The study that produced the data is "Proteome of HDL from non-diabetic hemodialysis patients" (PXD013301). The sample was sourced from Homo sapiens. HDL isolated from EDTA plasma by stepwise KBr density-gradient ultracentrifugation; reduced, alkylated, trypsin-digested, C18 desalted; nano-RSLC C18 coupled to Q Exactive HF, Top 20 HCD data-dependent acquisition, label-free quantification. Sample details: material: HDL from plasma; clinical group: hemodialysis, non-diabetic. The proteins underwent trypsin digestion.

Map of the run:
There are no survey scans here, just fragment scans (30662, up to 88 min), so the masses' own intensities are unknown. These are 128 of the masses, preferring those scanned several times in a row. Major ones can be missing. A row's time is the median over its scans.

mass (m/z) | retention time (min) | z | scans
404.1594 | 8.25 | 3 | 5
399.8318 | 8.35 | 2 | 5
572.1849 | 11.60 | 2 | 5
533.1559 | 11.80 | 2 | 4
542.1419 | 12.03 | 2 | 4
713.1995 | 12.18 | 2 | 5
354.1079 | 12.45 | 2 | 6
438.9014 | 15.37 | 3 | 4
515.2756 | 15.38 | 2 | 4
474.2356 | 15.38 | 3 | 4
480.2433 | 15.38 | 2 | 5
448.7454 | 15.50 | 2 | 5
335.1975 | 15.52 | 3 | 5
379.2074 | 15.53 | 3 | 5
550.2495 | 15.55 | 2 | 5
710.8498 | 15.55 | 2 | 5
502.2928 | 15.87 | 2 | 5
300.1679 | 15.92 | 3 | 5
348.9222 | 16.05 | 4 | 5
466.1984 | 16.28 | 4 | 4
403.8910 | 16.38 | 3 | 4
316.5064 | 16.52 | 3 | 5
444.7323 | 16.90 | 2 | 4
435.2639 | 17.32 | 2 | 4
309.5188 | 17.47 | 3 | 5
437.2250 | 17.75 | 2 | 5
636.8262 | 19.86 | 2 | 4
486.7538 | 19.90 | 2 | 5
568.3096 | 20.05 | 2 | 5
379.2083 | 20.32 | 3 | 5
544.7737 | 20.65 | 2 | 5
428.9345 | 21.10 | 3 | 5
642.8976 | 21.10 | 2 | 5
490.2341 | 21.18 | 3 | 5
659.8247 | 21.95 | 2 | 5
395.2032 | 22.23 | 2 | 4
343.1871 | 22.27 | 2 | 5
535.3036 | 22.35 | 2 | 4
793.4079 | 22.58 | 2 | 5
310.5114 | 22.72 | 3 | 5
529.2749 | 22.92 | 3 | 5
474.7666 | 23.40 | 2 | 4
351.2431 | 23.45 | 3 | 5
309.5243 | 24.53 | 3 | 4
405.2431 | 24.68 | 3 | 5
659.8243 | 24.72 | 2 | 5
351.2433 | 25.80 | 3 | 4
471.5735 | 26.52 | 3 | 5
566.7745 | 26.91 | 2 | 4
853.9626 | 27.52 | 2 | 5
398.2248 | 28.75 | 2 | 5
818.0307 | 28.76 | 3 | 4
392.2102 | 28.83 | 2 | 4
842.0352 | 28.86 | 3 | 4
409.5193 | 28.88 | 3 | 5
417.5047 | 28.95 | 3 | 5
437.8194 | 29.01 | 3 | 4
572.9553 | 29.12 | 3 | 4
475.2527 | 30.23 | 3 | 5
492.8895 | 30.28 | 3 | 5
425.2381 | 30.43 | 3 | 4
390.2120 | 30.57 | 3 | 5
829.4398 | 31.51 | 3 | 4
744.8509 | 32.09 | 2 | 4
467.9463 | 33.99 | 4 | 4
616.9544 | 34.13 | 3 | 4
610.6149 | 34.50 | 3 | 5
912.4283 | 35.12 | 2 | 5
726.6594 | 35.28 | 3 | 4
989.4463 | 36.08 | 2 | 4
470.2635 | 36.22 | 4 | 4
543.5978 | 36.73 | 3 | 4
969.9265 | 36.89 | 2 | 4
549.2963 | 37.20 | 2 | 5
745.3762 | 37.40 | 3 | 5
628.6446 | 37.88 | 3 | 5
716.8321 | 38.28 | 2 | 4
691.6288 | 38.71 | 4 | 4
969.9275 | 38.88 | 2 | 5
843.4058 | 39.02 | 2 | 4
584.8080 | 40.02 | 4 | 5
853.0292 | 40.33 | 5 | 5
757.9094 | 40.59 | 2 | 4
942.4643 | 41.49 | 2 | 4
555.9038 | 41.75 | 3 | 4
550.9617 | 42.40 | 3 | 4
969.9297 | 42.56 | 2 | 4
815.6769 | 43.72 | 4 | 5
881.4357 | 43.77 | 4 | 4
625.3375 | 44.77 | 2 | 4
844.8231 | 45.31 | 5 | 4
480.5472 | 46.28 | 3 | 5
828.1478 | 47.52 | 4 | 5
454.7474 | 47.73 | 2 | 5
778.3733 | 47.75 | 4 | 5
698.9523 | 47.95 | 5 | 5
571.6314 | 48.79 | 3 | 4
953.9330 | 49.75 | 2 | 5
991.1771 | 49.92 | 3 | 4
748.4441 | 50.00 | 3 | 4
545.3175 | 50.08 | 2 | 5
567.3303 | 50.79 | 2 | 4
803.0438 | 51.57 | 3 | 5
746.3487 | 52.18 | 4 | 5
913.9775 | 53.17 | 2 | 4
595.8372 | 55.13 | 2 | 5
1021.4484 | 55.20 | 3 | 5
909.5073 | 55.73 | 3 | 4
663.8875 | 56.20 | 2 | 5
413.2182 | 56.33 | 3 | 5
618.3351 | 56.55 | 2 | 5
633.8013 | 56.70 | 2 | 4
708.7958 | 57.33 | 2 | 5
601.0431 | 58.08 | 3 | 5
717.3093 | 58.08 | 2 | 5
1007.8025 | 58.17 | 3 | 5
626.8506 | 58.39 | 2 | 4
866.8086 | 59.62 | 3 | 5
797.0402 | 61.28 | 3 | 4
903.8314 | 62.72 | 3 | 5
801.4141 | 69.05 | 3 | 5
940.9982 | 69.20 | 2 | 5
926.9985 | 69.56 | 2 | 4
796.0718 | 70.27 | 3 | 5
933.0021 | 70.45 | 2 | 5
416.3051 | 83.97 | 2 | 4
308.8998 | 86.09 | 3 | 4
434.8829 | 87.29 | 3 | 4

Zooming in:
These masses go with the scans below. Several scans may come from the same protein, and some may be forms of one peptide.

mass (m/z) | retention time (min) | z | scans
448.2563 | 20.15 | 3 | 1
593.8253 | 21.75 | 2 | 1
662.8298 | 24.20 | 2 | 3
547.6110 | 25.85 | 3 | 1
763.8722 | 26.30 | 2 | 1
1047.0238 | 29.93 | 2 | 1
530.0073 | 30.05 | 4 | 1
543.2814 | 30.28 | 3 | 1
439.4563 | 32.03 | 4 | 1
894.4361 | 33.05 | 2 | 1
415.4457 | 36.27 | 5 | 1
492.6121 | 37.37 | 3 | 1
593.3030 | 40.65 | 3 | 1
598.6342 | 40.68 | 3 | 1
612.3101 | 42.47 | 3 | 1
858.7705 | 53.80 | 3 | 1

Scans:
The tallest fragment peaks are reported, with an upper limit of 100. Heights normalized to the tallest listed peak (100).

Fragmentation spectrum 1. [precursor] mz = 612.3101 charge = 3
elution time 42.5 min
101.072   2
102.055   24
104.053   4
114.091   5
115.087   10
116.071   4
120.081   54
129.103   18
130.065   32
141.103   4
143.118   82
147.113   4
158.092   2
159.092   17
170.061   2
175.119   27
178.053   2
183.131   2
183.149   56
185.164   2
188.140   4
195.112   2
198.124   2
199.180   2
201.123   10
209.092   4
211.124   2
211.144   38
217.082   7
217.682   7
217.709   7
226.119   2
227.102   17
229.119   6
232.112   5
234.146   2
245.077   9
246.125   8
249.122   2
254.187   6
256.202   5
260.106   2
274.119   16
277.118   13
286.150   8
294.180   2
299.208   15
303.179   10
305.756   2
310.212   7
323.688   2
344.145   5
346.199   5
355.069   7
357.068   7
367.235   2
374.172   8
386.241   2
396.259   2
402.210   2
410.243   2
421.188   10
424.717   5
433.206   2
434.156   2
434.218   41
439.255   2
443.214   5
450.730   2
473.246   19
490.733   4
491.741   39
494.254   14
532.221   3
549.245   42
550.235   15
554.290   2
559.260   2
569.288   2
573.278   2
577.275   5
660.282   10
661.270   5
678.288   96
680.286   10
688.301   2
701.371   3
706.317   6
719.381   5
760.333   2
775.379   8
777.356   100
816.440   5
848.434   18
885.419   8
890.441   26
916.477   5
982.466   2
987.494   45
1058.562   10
Top hit: LK[Carbamidomethyl]SWFEPLVEDMQR, 0.60; else [Carbamidomethyl]-LKSWFEPLVEDMQR, 0.15
The peaks do not settle the modification site.
From: Apolipoprotein E (APOE, P02649), if the peptide is right
Peak assignments, taking the likeliest candidate:
ion	m/z
immonium Q	101.072
immonium E	102.055
immonium M	104.053
immonium F	120.081
b2-H2O²⁺	141.103
y1-NH3	158.092
immonium W	159.092
y1	175.119
PL-CO internal	183.149
VE-CO internal	201.123
EP-H2O internal	209.092
PL internal	211.144
ED-CO internal	217.082
EP internal	227.102
VE internal	229.119
MQ-CO internal	232.112
ED internal	245.077
SW-CO internal	246.125
FE-CO internal	249.122
MQ internal	260.106
SW internal	274.119
FE internal	277.118
y2-NH3	286.150
b2	299.208
y2	303.179
PLV internal	310.212
VED internal	344.145
FEP internal	374.172
b3	386.241
SWF internal	421.188
b6²⁺	424.717
y3	434.218
EPLV internal	439.255
b7²⁺	473.246
y8²⁺	494.254
y4-NH3	532.221
y4	549.245
y5-H2O	660.282
y5	678.288
b5-H2O	701.371
y6-NH3	760.333
y6	777.356
b6	848.434
y7	890.441
y8	987.494
b8	1058.562

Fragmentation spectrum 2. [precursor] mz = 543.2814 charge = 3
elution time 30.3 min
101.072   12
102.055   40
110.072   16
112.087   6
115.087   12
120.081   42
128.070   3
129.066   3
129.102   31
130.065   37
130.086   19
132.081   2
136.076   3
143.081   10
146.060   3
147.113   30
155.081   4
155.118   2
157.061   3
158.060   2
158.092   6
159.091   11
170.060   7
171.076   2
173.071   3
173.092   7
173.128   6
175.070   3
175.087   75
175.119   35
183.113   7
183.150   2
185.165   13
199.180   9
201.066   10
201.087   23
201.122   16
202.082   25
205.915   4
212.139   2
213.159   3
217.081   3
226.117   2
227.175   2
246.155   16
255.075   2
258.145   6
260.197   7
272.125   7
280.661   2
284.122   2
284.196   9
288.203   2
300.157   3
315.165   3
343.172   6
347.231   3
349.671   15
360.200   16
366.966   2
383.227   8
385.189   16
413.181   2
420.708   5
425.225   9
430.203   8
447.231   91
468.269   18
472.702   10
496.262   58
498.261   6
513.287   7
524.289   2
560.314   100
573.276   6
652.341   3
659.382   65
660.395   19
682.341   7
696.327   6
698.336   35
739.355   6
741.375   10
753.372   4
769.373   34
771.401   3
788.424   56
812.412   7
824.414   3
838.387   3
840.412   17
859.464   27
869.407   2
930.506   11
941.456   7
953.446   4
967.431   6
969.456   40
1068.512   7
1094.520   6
Top hit: RGPGGAW[Oxidation]AAEVISNAR, 0.90
From: Serum amyloid A-2 protein (SAA2, P0DJI9)
Peak assignments:
ion	m/z
GA-CO internal	101.072
immonium E	102.055
immonium R-NH3	112.087
AA-CO internal	115.087
GA internal	129.066
AA internal	143.081
GP internal	155.081
y1-NH3	158.092
immonium W	159.091
AE-CO internal	173.092
IS-CO internal	173.128
y1	175.119
IS-H2O internal	183.113
VI-CO internal	185.165
AE internal	201.087
IS internal	201.122
SN internal	202.082
VI internal	213.159
y2	246.155
AAE internal	272.125
y5²⁺	280.661
AEV internal	300.157
ISN internal	315.165
y3-NH3	343.172
b7²⁺	349.671
y3	360.200
b8²⁺	385.189
b9²⁺	420.708
b5	425.225
y4-NH3	430.203
y4	447.231
a6	468.269
b6	496.262
y5	560.314
y6	659.382
b7	698.336
a8	741.375
b8	769.373
y7-NH3	771.401
y7	788.424
a9	812.412
b9	840.412
y8	859.464
y9	930.506
a10	941.456
b10	969.456
b11	1068.512

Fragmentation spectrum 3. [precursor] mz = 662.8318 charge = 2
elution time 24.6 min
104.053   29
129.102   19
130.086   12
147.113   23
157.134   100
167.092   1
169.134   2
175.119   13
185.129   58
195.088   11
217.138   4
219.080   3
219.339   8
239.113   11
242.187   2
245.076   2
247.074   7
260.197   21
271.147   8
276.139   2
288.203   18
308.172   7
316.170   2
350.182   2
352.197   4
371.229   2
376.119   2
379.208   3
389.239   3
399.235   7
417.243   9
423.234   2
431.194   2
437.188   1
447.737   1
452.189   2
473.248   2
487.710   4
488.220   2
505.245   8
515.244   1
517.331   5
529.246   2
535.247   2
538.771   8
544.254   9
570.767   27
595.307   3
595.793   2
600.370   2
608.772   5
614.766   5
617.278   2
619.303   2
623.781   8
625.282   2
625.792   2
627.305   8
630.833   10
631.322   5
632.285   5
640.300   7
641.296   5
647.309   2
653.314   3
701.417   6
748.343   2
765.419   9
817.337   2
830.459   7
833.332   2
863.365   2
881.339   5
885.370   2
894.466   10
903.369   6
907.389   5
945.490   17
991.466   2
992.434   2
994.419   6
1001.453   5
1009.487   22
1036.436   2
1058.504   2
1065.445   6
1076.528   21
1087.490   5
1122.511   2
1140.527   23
Top hit: ALMDETM[Oxidation]KELK, 0.90
From: Apolipoprotein E (APOE, P02649)
Peak assignments:
ion	m/z
immonium M	104.053
y1-H2O	129.102
y1-NH3	130.086
y1	147.113
a2	157.134
b2	185.129
MD-CO internal	219.080
y2-H2O	242.187
DE internal	245.076
MD internal	247.074
y2	260.197
M[Oxidation]K internal	276.139
b3	316.170
y3-H2O	371.229
MDE internal	376.119
y3	389.239
b4	431.194
y7²⁺	447.737
y8-CH4SO²⁺	473.248
y8²⁺	505.245
y4	517.331
y9-CH4SO²⁺	538.771
y9²⁺	570.767
y10-CH4SO²⁺	595.307
y5-CH4SO	600.370
y10²⁺	627.305
precursor-CH4SO²⁺	630.833
y6-CH4SO	701.417
y6	765.419
y7-CH4SO	830.459
y7	894.466
y8-CH4SO	945.490
y8-H2O	991.466
y8	1009.487
b9	1065.445
y9-CH4SO	1076.528
y9-H2O	1122.511
y9	1140.527

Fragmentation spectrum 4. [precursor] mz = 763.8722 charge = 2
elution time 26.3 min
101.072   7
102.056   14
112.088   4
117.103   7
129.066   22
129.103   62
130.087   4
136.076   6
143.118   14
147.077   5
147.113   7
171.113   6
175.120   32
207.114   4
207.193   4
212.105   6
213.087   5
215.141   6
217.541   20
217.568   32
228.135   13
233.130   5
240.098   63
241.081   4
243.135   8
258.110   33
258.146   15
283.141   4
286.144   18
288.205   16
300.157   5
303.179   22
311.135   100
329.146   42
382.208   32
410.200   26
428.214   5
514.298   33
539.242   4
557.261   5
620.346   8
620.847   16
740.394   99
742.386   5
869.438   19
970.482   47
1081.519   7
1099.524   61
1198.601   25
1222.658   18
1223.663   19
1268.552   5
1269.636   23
Top hit: EQAVETEPEPELR, 0.99
From: Apolipoprotein E (APOE, P02649)
Peak assignments:
ion	m/z
immonium Q	101.072
a1	102.056
immonium R-NH3	112.088
AV-CO internal	143.118
AV internal	171.113
y1	175.120
EL-CO internal	215.141
b2-H2O	240.098
b2-NH3	241.081
EL internal	243.135
b2	258.110
y2	288.205
AVE internal	300.157
b3-H2O	311.135
b3	329.146
b4-H2O	410.200
b4	428.214
y4	514.298
b5-H2O	539.242
b5	557.261
y6	740.394
y7	869.438
y8	970.482
y9-H2O	1081.519
y9	1099.524
y10	1198.601
y11	1269.636

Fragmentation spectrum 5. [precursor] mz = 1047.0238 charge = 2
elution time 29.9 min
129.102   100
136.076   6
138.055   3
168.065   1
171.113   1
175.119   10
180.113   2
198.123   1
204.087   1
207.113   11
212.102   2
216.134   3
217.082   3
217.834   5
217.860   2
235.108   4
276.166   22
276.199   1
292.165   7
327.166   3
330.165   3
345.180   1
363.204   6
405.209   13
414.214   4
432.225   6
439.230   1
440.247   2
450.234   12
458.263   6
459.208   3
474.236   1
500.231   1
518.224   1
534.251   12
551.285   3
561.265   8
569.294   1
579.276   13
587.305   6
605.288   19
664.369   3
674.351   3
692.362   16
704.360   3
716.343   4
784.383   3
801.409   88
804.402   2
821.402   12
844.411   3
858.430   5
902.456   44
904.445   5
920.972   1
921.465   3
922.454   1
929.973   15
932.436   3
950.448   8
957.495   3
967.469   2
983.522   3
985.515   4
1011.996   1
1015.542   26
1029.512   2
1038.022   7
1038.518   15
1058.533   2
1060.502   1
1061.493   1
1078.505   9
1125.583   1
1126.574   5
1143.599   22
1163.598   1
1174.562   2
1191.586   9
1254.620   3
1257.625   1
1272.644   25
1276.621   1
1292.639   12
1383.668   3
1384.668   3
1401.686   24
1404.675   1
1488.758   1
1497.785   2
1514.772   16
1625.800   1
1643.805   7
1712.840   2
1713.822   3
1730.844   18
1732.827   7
Top hit: AYKSELEEQLTPVAEETR, 0.99
From: Apolipoprotein E (APOE, P02649)
Peak assignments:
ion	m/z
immonium Y	136.076
VA internal	171.113
y1	175.119
KS-H2O internal	198.123
a2	207.113
KS internal	216.134
SE internal	217.082
b2	235.108
y2	276.166
YK internal	292.165
SEL internal	330.165
b3	363.204
y3	405.209
b4-H2O	432.225
QLTP internal	440.247
b4	450.234
KSEL internal	458.263
SELE internal	459.208
y4	534.251
a5	551.285
b5-H2O	561.265
b5	579.276
y5	605.288
a6	664.369
b6-H2O	674.351
b6	692.362
y6	704.360
y7-NH3	784.383
y7	801.409
b7	821.402
y8	902.456
y16-H2O²⁺	920.972
y16-NH3²⁺	921.465
a8	922.454
y16²⁺	929.973
b8-H2O	932.436
b8	950.448
y9	1015.542
precursor-H2O²⁺	1038.022
precursor-NH3²⁺	1038.518
b9-H2O	1060.502
b9	1078.505
y10-H2O	1125.583
y10-NH3	1126.574
y10	1143.599
a10	1163.598
b10-NH3	1174.562
b10	1191.586
y11	1272.644
b11	1292.639
y12-H2O	1383.668
y12-NH3	1384.668
y12	1401.686
b13	1488.758
y13	1514.772
y14-H2O	1625.800
y14	1643.805
y15-H2O	1712.840
y15-NH3	1713.822
y15	1730.844

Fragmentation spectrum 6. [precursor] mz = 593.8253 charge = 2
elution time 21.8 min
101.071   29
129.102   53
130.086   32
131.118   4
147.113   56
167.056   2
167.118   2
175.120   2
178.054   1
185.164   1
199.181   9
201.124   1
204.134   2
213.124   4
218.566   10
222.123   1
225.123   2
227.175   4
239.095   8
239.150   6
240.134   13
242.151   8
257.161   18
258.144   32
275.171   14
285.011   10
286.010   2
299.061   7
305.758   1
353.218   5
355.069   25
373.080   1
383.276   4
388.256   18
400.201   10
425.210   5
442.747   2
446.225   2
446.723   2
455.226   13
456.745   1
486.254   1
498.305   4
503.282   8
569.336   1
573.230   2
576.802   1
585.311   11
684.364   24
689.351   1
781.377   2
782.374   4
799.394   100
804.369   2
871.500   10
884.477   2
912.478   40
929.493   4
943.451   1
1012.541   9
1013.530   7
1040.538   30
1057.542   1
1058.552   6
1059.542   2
Top hit: LLRDADDLQK, 0.99
From: Apolipoprotein E (APOE, P02649)
Peak assignments:
ion	m/z
immonium Q	101.071
y1-H2O	129.102
y1-NH3	130.086
y1	147.113
a2	199.181
b2	227.175
LQ internal	242.151
y2-H2O	257.161
y2-NH3	258.144
y2	275.171
b3	383.276
y3	388.256
b7²⁺	400.201
b8²⁺	456.745
y4-NH3	486.254
b4	498.305
y4	503.282
b5	569.336
precursor-NH3²⁺	585.311
b6	684.364
y6	689.351
b7-H2O	781.377
b7-NH3	782.374
b7	799.394
y7	804.369
b8	912.478
y8-NH3	943.451
a9	1012.541
b9	1040.538

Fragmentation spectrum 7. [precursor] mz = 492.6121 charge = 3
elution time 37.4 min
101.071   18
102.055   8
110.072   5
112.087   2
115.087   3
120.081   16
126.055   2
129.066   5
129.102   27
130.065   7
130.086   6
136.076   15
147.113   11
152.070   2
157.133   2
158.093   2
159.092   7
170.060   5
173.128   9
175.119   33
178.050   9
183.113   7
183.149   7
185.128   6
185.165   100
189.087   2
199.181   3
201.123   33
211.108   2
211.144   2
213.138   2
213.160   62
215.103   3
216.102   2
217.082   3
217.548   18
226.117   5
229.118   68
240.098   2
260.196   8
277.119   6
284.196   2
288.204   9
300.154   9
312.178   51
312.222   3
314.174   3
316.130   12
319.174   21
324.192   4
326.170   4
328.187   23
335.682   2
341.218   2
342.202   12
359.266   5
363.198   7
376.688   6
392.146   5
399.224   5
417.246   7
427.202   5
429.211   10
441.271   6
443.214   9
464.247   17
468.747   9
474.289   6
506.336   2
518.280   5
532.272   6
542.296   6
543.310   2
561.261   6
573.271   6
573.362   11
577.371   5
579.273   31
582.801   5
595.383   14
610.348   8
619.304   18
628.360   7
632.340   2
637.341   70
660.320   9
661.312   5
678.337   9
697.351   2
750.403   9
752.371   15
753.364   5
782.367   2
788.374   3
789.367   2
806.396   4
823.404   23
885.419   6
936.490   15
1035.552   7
Top hit: VLVEVLADPLDHR, 0.99
From: Triggering receptor expressed on myeloid cells 2 (TREM2, Q9NZC2)
Peak assignments:
ion	m/z
immonium E	102.055
immonium H	110.072
immonium R-NH3	112.087
LA-CO internal	157.133
y1-NH3	158.093
y1	175.119
PL-CO internal	183.149
LA internal	185.128
a2	185.165
VE-CO internal	201.123
VE-H2O internal	211.108
PL internal	211.144
b2	213.160
VE internal	229.118
VLA internal	284.196
LAD internal	300.154
y2	312.178
y5²⁺	319.174
LVE-H2O internal	324.192
DPL internal	326.170
VEV internal	328.187
LVE internal	342.202
y6²⁺	376.688
VLAD internal	399.224
y3	427.202
b4	441.271
y8²⁺	468.747
y9²⁺	518.280
y10²⁺	582.801
y11²⁺	632.340
y5	637.341
y6	752.371
y7	823.404
y8	936.490
y9	1035.552

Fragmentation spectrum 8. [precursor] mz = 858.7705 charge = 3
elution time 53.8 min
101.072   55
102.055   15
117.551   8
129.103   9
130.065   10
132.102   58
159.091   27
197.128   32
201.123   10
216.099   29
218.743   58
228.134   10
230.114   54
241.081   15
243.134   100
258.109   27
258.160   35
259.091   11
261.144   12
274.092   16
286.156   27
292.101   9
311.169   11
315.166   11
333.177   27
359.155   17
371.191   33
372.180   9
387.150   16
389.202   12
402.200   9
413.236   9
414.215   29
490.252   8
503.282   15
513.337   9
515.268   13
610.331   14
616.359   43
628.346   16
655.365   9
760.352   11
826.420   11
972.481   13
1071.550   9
Top hit: WVQTLSEQVQEELLSSQVTQEL, 0.90
From: Apolipoprotein E (APOE, P02649)
Peak assignments:
ion	m/z
immonium Q	101.072
immonium E	102.055
y1	132.102
immonium W	159.091
LS internal	201.123
SQ internal	216.099
VQ internal	228.134
QT internal	230.114
EE-H2O internal	241.081
y2-H2O	243.134
EQ internal	258.109
a2	258.160
EE internal	259.091
y2	261.144
b2	286.156
SQV internal	315.166
TQE internal	359.155
y3-H2O	371.191
y3-NH3	372.180
QEE internal	387.150
y3	389.202
SSQV internal	402.200
b3	414.215
y4	490.252
b4	515.268
b5-H2O	610.331
b5	628.346
b7-H2O	826.420
b8	972.481
b9	1071.550

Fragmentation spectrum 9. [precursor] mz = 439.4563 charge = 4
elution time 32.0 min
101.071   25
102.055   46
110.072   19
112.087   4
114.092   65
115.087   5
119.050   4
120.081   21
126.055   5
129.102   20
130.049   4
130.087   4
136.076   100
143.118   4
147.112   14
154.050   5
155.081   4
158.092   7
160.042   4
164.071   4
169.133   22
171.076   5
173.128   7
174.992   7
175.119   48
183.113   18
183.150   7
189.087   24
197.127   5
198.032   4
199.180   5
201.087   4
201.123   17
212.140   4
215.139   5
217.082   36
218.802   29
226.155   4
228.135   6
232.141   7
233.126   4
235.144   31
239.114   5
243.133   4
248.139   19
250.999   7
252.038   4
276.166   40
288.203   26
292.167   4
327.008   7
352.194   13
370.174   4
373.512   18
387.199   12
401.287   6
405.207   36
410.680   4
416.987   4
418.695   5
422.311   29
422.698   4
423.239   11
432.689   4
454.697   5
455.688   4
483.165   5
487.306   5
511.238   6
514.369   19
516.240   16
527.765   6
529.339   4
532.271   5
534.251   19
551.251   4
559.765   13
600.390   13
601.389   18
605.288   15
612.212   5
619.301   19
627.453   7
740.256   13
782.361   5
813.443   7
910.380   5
Against scan 5, the neutral mass is about 338.24 Da lighter. Shared peaks include scan 5's y1, y2, y3, y4 and y5. Shifted by that mass: scan 5's b7 to 483.165 (b4 here), b8 to 612.212 (b5 here).
Top hit: SELEEQLTPVAEETR with an aluminium ion in place of three protons (+23.958 Da) (unlocalised), 0.90
From: Apolipoprotein E (APOE, P02649)
Peak assignments:
ion	m/z
immonium Q	101.071
immonium E	102.055
immonium R-NH3	112.087
y1-NH3	158.092
y1	175.119
a2	189.087
b2	217.082
y2	276.166
y3-H2O	387.199
y3	405.207
b4	483.165
y4-H2O	516.240
y4	534.251
y5	605.288
b5	612.212

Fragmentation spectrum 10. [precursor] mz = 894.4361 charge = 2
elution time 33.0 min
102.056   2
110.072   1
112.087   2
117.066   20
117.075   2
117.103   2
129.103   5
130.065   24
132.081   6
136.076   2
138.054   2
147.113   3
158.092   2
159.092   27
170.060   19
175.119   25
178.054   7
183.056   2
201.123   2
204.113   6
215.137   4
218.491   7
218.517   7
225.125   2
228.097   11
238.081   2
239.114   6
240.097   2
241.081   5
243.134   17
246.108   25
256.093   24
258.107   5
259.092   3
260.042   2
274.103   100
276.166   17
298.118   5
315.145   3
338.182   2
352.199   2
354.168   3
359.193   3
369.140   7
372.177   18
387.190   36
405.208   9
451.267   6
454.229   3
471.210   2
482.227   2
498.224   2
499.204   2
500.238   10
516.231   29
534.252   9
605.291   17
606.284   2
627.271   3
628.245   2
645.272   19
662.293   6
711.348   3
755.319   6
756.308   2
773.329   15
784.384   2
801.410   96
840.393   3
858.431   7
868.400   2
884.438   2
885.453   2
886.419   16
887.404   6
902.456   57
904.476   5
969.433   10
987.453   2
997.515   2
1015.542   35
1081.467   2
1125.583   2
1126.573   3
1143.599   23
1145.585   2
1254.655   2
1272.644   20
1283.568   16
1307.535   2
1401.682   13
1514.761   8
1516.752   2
Relative to scan 9, the neutral mass is about 33.06 Da heavier. Shared peaks include that scan's y1, y2, y3, y4 and y5. Shifted by that mass: scan 9's b4 to 516.231, b5 to 645.272.
Top hit: [Carbamidomethyl]-SELEEQLTPVAEETR, 0.60; else SE[Carbamidomethyl]LEEQLTPVAEETR, 0.10
The peaks do not settle the modification site.
From: Apolipoprotein E (APOE, P02649), if the peptide is right
Peak assignments, taking the likeliest candidate:
ion	m/z
immonium E	102.056
immonium R-NH3	112.087
a1	117.066
y1-NH3	158.092
y1	175.119
LT internal	215.137
EL-H2O internal	225.125
EQ-H2O internal	240.097
EE-H2O internal	241.081
EL internal	243.134
a2	246.108
b2-H2O	256.093
EQ internal	258.107
EE internal	259.092
b2	274.103
y2	276.166
ELE-H2O internal	354.168
a3	359.193
ELE internal	372.177
b3	387.190
y3	405.208
b4-H2O	498.224
LEEQ internal	500.238
b4	516.231
y4	534.252
y5	605.291
b5	645.272
b6-H2O	755.319
b6-NH3	756.308
b6	773.329
y7-NH3	784.384
y7	801.410
b7-H2O	868.400
y8-H2O	884.438
b7	886.419
y8	902.456
b8	987.453
y9	1015.542
y10-H2O	1125.583
y10-NH3	1126.573
y10	1143.599
y11	1272.644
y12	1401.682
y13	1514.761

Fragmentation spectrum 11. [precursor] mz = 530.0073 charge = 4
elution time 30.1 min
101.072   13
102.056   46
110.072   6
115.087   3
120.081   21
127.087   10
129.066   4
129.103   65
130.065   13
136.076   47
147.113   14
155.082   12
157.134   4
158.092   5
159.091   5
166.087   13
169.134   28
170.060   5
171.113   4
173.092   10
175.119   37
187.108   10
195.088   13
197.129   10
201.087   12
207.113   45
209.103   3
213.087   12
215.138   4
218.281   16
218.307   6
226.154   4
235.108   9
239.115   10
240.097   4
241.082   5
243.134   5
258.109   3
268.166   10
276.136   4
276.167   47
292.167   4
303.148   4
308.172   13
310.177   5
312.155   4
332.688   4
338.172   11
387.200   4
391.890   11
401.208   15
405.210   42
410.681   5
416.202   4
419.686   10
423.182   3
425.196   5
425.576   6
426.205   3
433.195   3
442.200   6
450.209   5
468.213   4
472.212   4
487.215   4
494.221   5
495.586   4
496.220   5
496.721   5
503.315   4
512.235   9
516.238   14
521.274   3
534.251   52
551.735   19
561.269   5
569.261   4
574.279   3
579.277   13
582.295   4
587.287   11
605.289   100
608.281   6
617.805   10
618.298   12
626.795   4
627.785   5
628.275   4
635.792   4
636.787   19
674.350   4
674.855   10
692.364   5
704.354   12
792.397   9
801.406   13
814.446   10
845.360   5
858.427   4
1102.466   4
Against scan 5, this peptide measures about 23.97 Da heavier. Shared peaks include that scan's b6, y1, y2, y3, y4, y5, y6 and y7. Moved by the same mass: that scan's b7 to 845.360, b9 to 1102.466.
Top hit: AYKSELEEQLTPVAEETR, carrying an aluminium ion in place of three protons (+23.958 Da) at an undetermined site, 0.90
From: Apolipoprotein E (APOE, P02649)
Peak assignments:
ion	m/z
immonium Q	101.072
immonium E	102.056
immonium Y	136.076
y1-NH3	158.092
PV-CO internal	169.134
VA internal	171.113
AE-CO internal	173.092
y1	175.119
PV internal	197.129
AE internal	201.087
a2	207.113
LT internal	215.138
b2	235.108
EQ-H2O internal	240.097
EL internal	243.134
EQ internal	258.109
PVA internal	268.166
y2	276.167
YK internal	292.167
y5²⁺	303.148
b6-NH3²⁺	338.172
y3-H2O	387.200
y7²⁺	401.208
y3	405.210
b7²⁺	423.182
y4-H2O	516.238
y4	534.251
b9²⁺	551.735
b5-H2O	561.269
b5	579.277
y5-H2O	587.287
y5	605.289
b10²⁺	608.281
b6-H2O	674.350
b6	692.364
y6	704.354
y7	801.406
b7	845.360
b9	1102.466

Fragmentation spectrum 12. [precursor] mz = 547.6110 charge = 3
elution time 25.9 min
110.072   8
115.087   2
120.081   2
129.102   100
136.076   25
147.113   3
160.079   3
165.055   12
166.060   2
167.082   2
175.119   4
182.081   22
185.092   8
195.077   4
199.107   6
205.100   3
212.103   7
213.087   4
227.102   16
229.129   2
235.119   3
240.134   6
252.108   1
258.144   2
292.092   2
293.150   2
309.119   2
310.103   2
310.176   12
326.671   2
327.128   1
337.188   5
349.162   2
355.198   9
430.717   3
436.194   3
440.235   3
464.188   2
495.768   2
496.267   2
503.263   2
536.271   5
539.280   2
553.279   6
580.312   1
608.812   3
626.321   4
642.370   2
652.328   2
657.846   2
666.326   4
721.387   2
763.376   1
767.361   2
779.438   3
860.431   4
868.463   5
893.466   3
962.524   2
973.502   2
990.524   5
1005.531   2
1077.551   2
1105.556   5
Top hit: DPNHFRPAGLPEKY, 0.99
From: Serum amyloid A-2 protein (SAA2, P0DJI9) (or a close relative)
Peak assignments:
ion	m/z
immonium H	110.072
immonium F	120.081
immonium Y	136.076
y1	182.081
a2	185.092
b2-H2O	195.077
b2	213.087
y2-NH3	293.150
b3-H2O	309.119
b3-NH3	310.103
y2	310.176
b3	327.128
PEK-H2O internal	337.188
PNH internal	349.162
PEK internal	355.198
a4	436.194
b4	464.188
y4	536.271
b10²⁺	553.279
y10-H2O²⁺	580.312
PNHFR internal	652.328
y11²⁺	657.846
b12²⁺	666.326
b6	767.361
a10	1077.551
b10	1105.556

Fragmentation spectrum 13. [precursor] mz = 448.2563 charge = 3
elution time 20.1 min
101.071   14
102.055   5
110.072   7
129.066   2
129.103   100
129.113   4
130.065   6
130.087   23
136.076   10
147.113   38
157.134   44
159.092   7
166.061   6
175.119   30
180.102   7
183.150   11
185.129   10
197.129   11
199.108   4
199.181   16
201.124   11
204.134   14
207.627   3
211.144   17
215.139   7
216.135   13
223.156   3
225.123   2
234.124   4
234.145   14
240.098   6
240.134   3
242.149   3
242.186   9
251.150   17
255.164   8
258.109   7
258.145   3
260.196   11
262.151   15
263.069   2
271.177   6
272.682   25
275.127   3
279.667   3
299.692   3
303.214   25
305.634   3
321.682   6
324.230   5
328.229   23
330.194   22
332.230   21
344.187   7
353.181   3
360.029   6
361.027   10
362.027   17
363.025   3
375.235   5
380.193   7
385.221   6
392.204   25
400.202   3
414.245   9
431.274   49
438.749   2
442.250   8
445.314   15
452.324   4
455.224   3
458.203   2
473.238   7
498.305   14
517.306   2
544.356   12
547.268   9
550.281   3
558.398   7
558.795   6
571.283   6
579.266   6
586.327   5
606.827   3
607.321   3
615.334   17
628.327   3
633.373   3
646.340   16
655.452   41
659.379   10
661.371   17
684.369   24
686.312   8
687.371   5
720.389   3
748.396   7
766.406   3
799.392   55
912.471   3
Against scan 6, this peptide measures about 156.11 Da heavier. The peaks in common include that scan's b4, b6, b7, b7²⁺ and b8. Moved by the same mass: scan 6's y2 to 431.274 (y3 here), y3 to 544.356 (y4 here), y4 to 659.379 (y5 here).
Top hit: LLRDADDLQKR, 0.90
From: Apolipoprotein E (APOE, P02649)
Peak assignments:
ion	m/z
immonium Q	101.071
immonium R	129.113
y1	175.119
a2	199.181
y3-NH3²⁺	207.627
y4²⁺	272.682
y2	303.214
y5-NH3²⁺	321.682
y5²⁺	330.194
LRD internal	385.221
b7²⁺	400.202
y3-NH3	414.245
y3	431.274
precursor-H2O³⁺	442.250
RDAD internal	458.203
b4	498.305
y4	544.356
y9-NH3²⁺	550.281
y9²⁺	558.795
y10-NH3²⁺	606.827
y10²⁺	615.334
y5	659.379
b6	684.369
b7	799.392
b8	912.471

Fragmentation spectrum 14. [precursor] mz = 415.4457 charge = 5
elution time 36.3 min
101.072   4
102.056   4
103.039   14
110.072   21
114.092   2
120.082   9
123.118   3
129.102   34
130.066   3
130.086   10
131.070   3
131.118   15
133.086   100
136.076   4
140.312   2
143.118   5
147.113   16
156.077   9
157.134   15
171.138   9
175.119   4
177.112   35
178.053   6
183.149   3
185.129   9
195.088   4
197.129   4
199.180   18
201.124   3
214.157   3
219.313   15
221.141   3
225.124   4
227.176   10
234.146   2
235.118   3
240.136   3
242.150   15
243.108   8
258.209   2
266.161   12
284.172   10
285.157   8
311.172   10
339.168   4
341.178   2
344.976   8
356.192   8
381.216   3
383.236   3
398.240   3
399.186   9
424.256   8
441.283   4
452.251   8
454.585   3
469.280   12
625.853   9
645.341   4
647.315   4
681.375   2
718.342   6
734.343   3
Top hit: ILANGLLQLGHGLKDFVHK, 0.90
From: Angiopoietin-related protein 3 (ANGPTL3, Q9Y5C1)
Peak assignments:
ion	m/z
immonium Q	101.072
immonium H	110.072
immonium F	120.082
y1-H2O	129.102
y1-NH3	130.086
y1	147.113
a2	199.180
b2	227.176
ANG internal	243.108
y2-H2O	266.161
y2	284.172
NGL internal	285.157
LANG internal	356.192
y3	383.236
NGLL internal	398.240
a5	441.283
b5-NH3	452.251
b5	469.280
y11²⁺	625.853
y5	645.341
y12-NH3²⁺	681.375

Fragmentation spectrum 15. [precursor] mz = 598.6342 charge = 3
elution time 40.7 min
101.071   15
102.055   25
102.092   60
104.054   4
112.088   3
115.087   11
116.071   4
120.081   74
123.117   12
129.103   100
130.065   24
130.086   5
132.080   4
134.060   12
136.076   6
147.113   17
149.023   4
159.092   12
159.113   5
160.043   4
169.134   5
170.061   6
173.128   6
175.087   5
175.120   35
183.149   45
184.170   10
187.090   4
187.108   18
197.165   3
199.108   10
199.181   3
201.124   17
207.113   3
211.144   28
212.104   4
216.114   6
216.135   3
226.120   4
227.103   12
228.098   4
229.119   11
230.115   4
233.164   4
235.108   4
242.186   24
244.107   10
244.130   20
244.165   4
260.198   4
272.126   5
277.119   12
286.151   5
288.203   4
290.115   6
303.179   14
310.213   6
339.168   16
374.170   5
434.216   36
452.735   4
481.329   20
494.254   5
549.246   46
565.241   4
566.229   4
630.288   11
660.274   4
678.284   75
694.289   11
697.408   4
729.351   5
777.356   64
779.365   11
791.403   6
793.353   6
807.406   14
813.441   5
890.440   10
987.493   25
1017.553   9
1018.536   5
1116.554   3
Top hit: LKSW[Oxidation]FEPLVEDMQR, 0.70
From: Apolipoprotein E (APOE, P02649), if the peptide is right
Peak assignments:
ion	m/z
immonium Q	101.071
immonium E	102.055
immonium M	104.054
immonium R-NH3	112.088
immonium F	120.081
immonium W	159.092
y1	175.120
b2	242.186
y2-NH3	286.151
y2	303.179
PLV internal	310.213
FEP internal	374.170
y3	434.216
b7²⁺	452.735
y8²⁺	494.254
y4	549.246
SW[Oxidation]FE internal	566.229
y5-H2O	660.274
y5	678.284
y6	777.356
b6	807.406
y7	890.440
y8	987.493
b8	1017.553
y9	1116.554

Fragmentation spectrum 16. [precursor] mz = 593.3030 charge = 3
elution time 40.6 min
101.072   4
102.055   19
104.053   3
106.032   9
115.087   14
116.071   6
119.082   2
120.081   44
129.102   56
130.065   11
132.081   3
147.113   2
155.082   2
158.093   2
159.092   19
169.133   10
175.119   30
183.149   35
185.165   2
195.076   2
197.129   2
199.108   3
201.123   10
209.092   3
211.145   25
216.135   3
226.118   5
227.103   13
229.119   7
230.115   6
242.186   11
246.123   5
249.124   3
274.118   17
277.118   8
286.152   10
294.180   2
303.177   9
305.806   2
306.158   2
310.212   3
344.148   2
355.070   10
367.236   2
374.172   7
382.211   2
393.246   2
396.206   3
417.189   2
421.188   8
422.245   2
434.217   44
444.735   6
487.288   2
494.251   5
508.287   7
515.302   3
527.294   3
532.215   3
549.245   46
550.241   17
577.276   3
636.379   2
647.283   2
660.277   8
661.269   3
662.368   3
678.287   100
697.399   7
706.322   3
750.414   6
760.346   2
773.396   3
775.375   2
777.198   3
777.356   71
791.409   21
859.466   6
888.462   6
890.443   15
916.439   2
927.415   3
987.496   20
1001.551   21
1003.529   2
Top hit: LKSWFEPLVEDMQR, 0.98
From: Apolipoprotein E (APOE, P02649)
Peak assignments:
ion	m/z
immonium Q	101.072
immonium E	102.055
immonium M	104.053
immonium F	120.081
y1-NH3	158.093
immonium W	159.092
y1	175.119
PL-CO internal	183.149
EP-CO internal	199.108
VE-CO internal	201.123
EP-H2O internal	209.092
PL internal	211.145
KS internal	216.135
EP internal	227.103
VE internal	229.119
b2	242.186
SW-CO internal	246.123
FE-CO internal	249.124
SW internal	274.118
FE internal	277.118
y2-NH3	286.152
y2	303.177
PLV internal	310.212
VED internal	344.148
FEP internal	374.172
b6²⁺	396.206
y3-NH3	417.189
SWF internal	421.188
y3	434.217
b7²⁺	444.735
y8²⁺	494.251
b4	515.302
y4-NH3	532.215
y4	549.245
y5-H2O	660.277
y5-NH3	661.269
b5	662.368
y5	678.287
y12-NH3²⁺	760.346
b6-H2O	773.396
y6	777.356
b6	791.409
b7	888.462
y7	890.443
y8	987.496
b8	1001.551

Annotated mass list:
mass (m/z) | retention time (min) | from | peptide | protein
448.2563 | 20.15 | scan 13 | LLRDADDLQKR | APOE
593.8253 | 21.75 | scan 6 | LLRDADDLQK | APOE
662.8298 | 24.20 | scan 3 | ALMDETM[Oxidation]KELK | APOE
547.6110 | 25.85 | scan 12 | DPNHFRPAGLPEKY | SAA2 (or a close relative)
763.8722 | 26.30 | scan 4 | EQAVETEPEPELR | APOE
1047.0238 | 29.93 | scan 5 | AYKSELEEQLTPVAEETR | APOE
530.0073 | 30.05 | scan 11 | AYKSELEEQLTPVAEETR, carrying an aluminium ion in place of three protons (+23.958 Da) at an undetermined site | APOE
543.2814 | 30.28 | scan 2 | RGPGGAW[Oxidation]AAEVISNAR | SAA2
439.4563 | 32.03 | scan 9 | SELEEQLTPVAEETR and an aluminium ion in place of three protons (+23.958 Da), position not fixed by the fragments | APOE
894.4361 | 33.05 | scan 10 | [Carbamidomethyl]-SELEEQLTPVAEETR (uncertain) | APOE, if the peptide is right
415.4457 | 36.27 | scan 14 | ILANGLLQLGHGLKDFVHK | ANGPTL3
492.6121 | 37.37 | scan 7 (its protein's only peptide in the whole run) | VLVEVLADPLDHR | TREM2 (rests on one peptide)
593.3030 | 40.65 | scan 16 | LKSWFEPLVEDMQR | APOE
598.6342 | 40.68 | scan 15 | LKSW[Oxidation]FEPLVEDMQR (uncertain) | APOE, if the peptide is right
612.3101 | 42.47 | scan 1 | LK[Carbamidomethyl]SWFEPLVEDMQR (uncertain) | APOE, if the peptide is right
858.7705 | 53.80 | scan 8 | WVQTLSEQVQEELLSSQVTQEL | APOE

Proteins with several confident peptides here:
- Scans 2 and 12: 2 peptides of Serum amyloid A-2 protein (SAA2, P0DJI9). These scans cover residues 65-80 and 109-122 of its 122 residues. 1 of the peptides could also come from a close relative.
- Scans 3, 4, 5, 6, 8, 9, 11, 13 and 16: 8 peptides of Apolipoprotein E (APOE, P02649). These scans cover residues 21-33, 57-78, 80-108, 166-176 and 279-292 of its 317 residues. Scans 1, 10 and 15 may belong here too.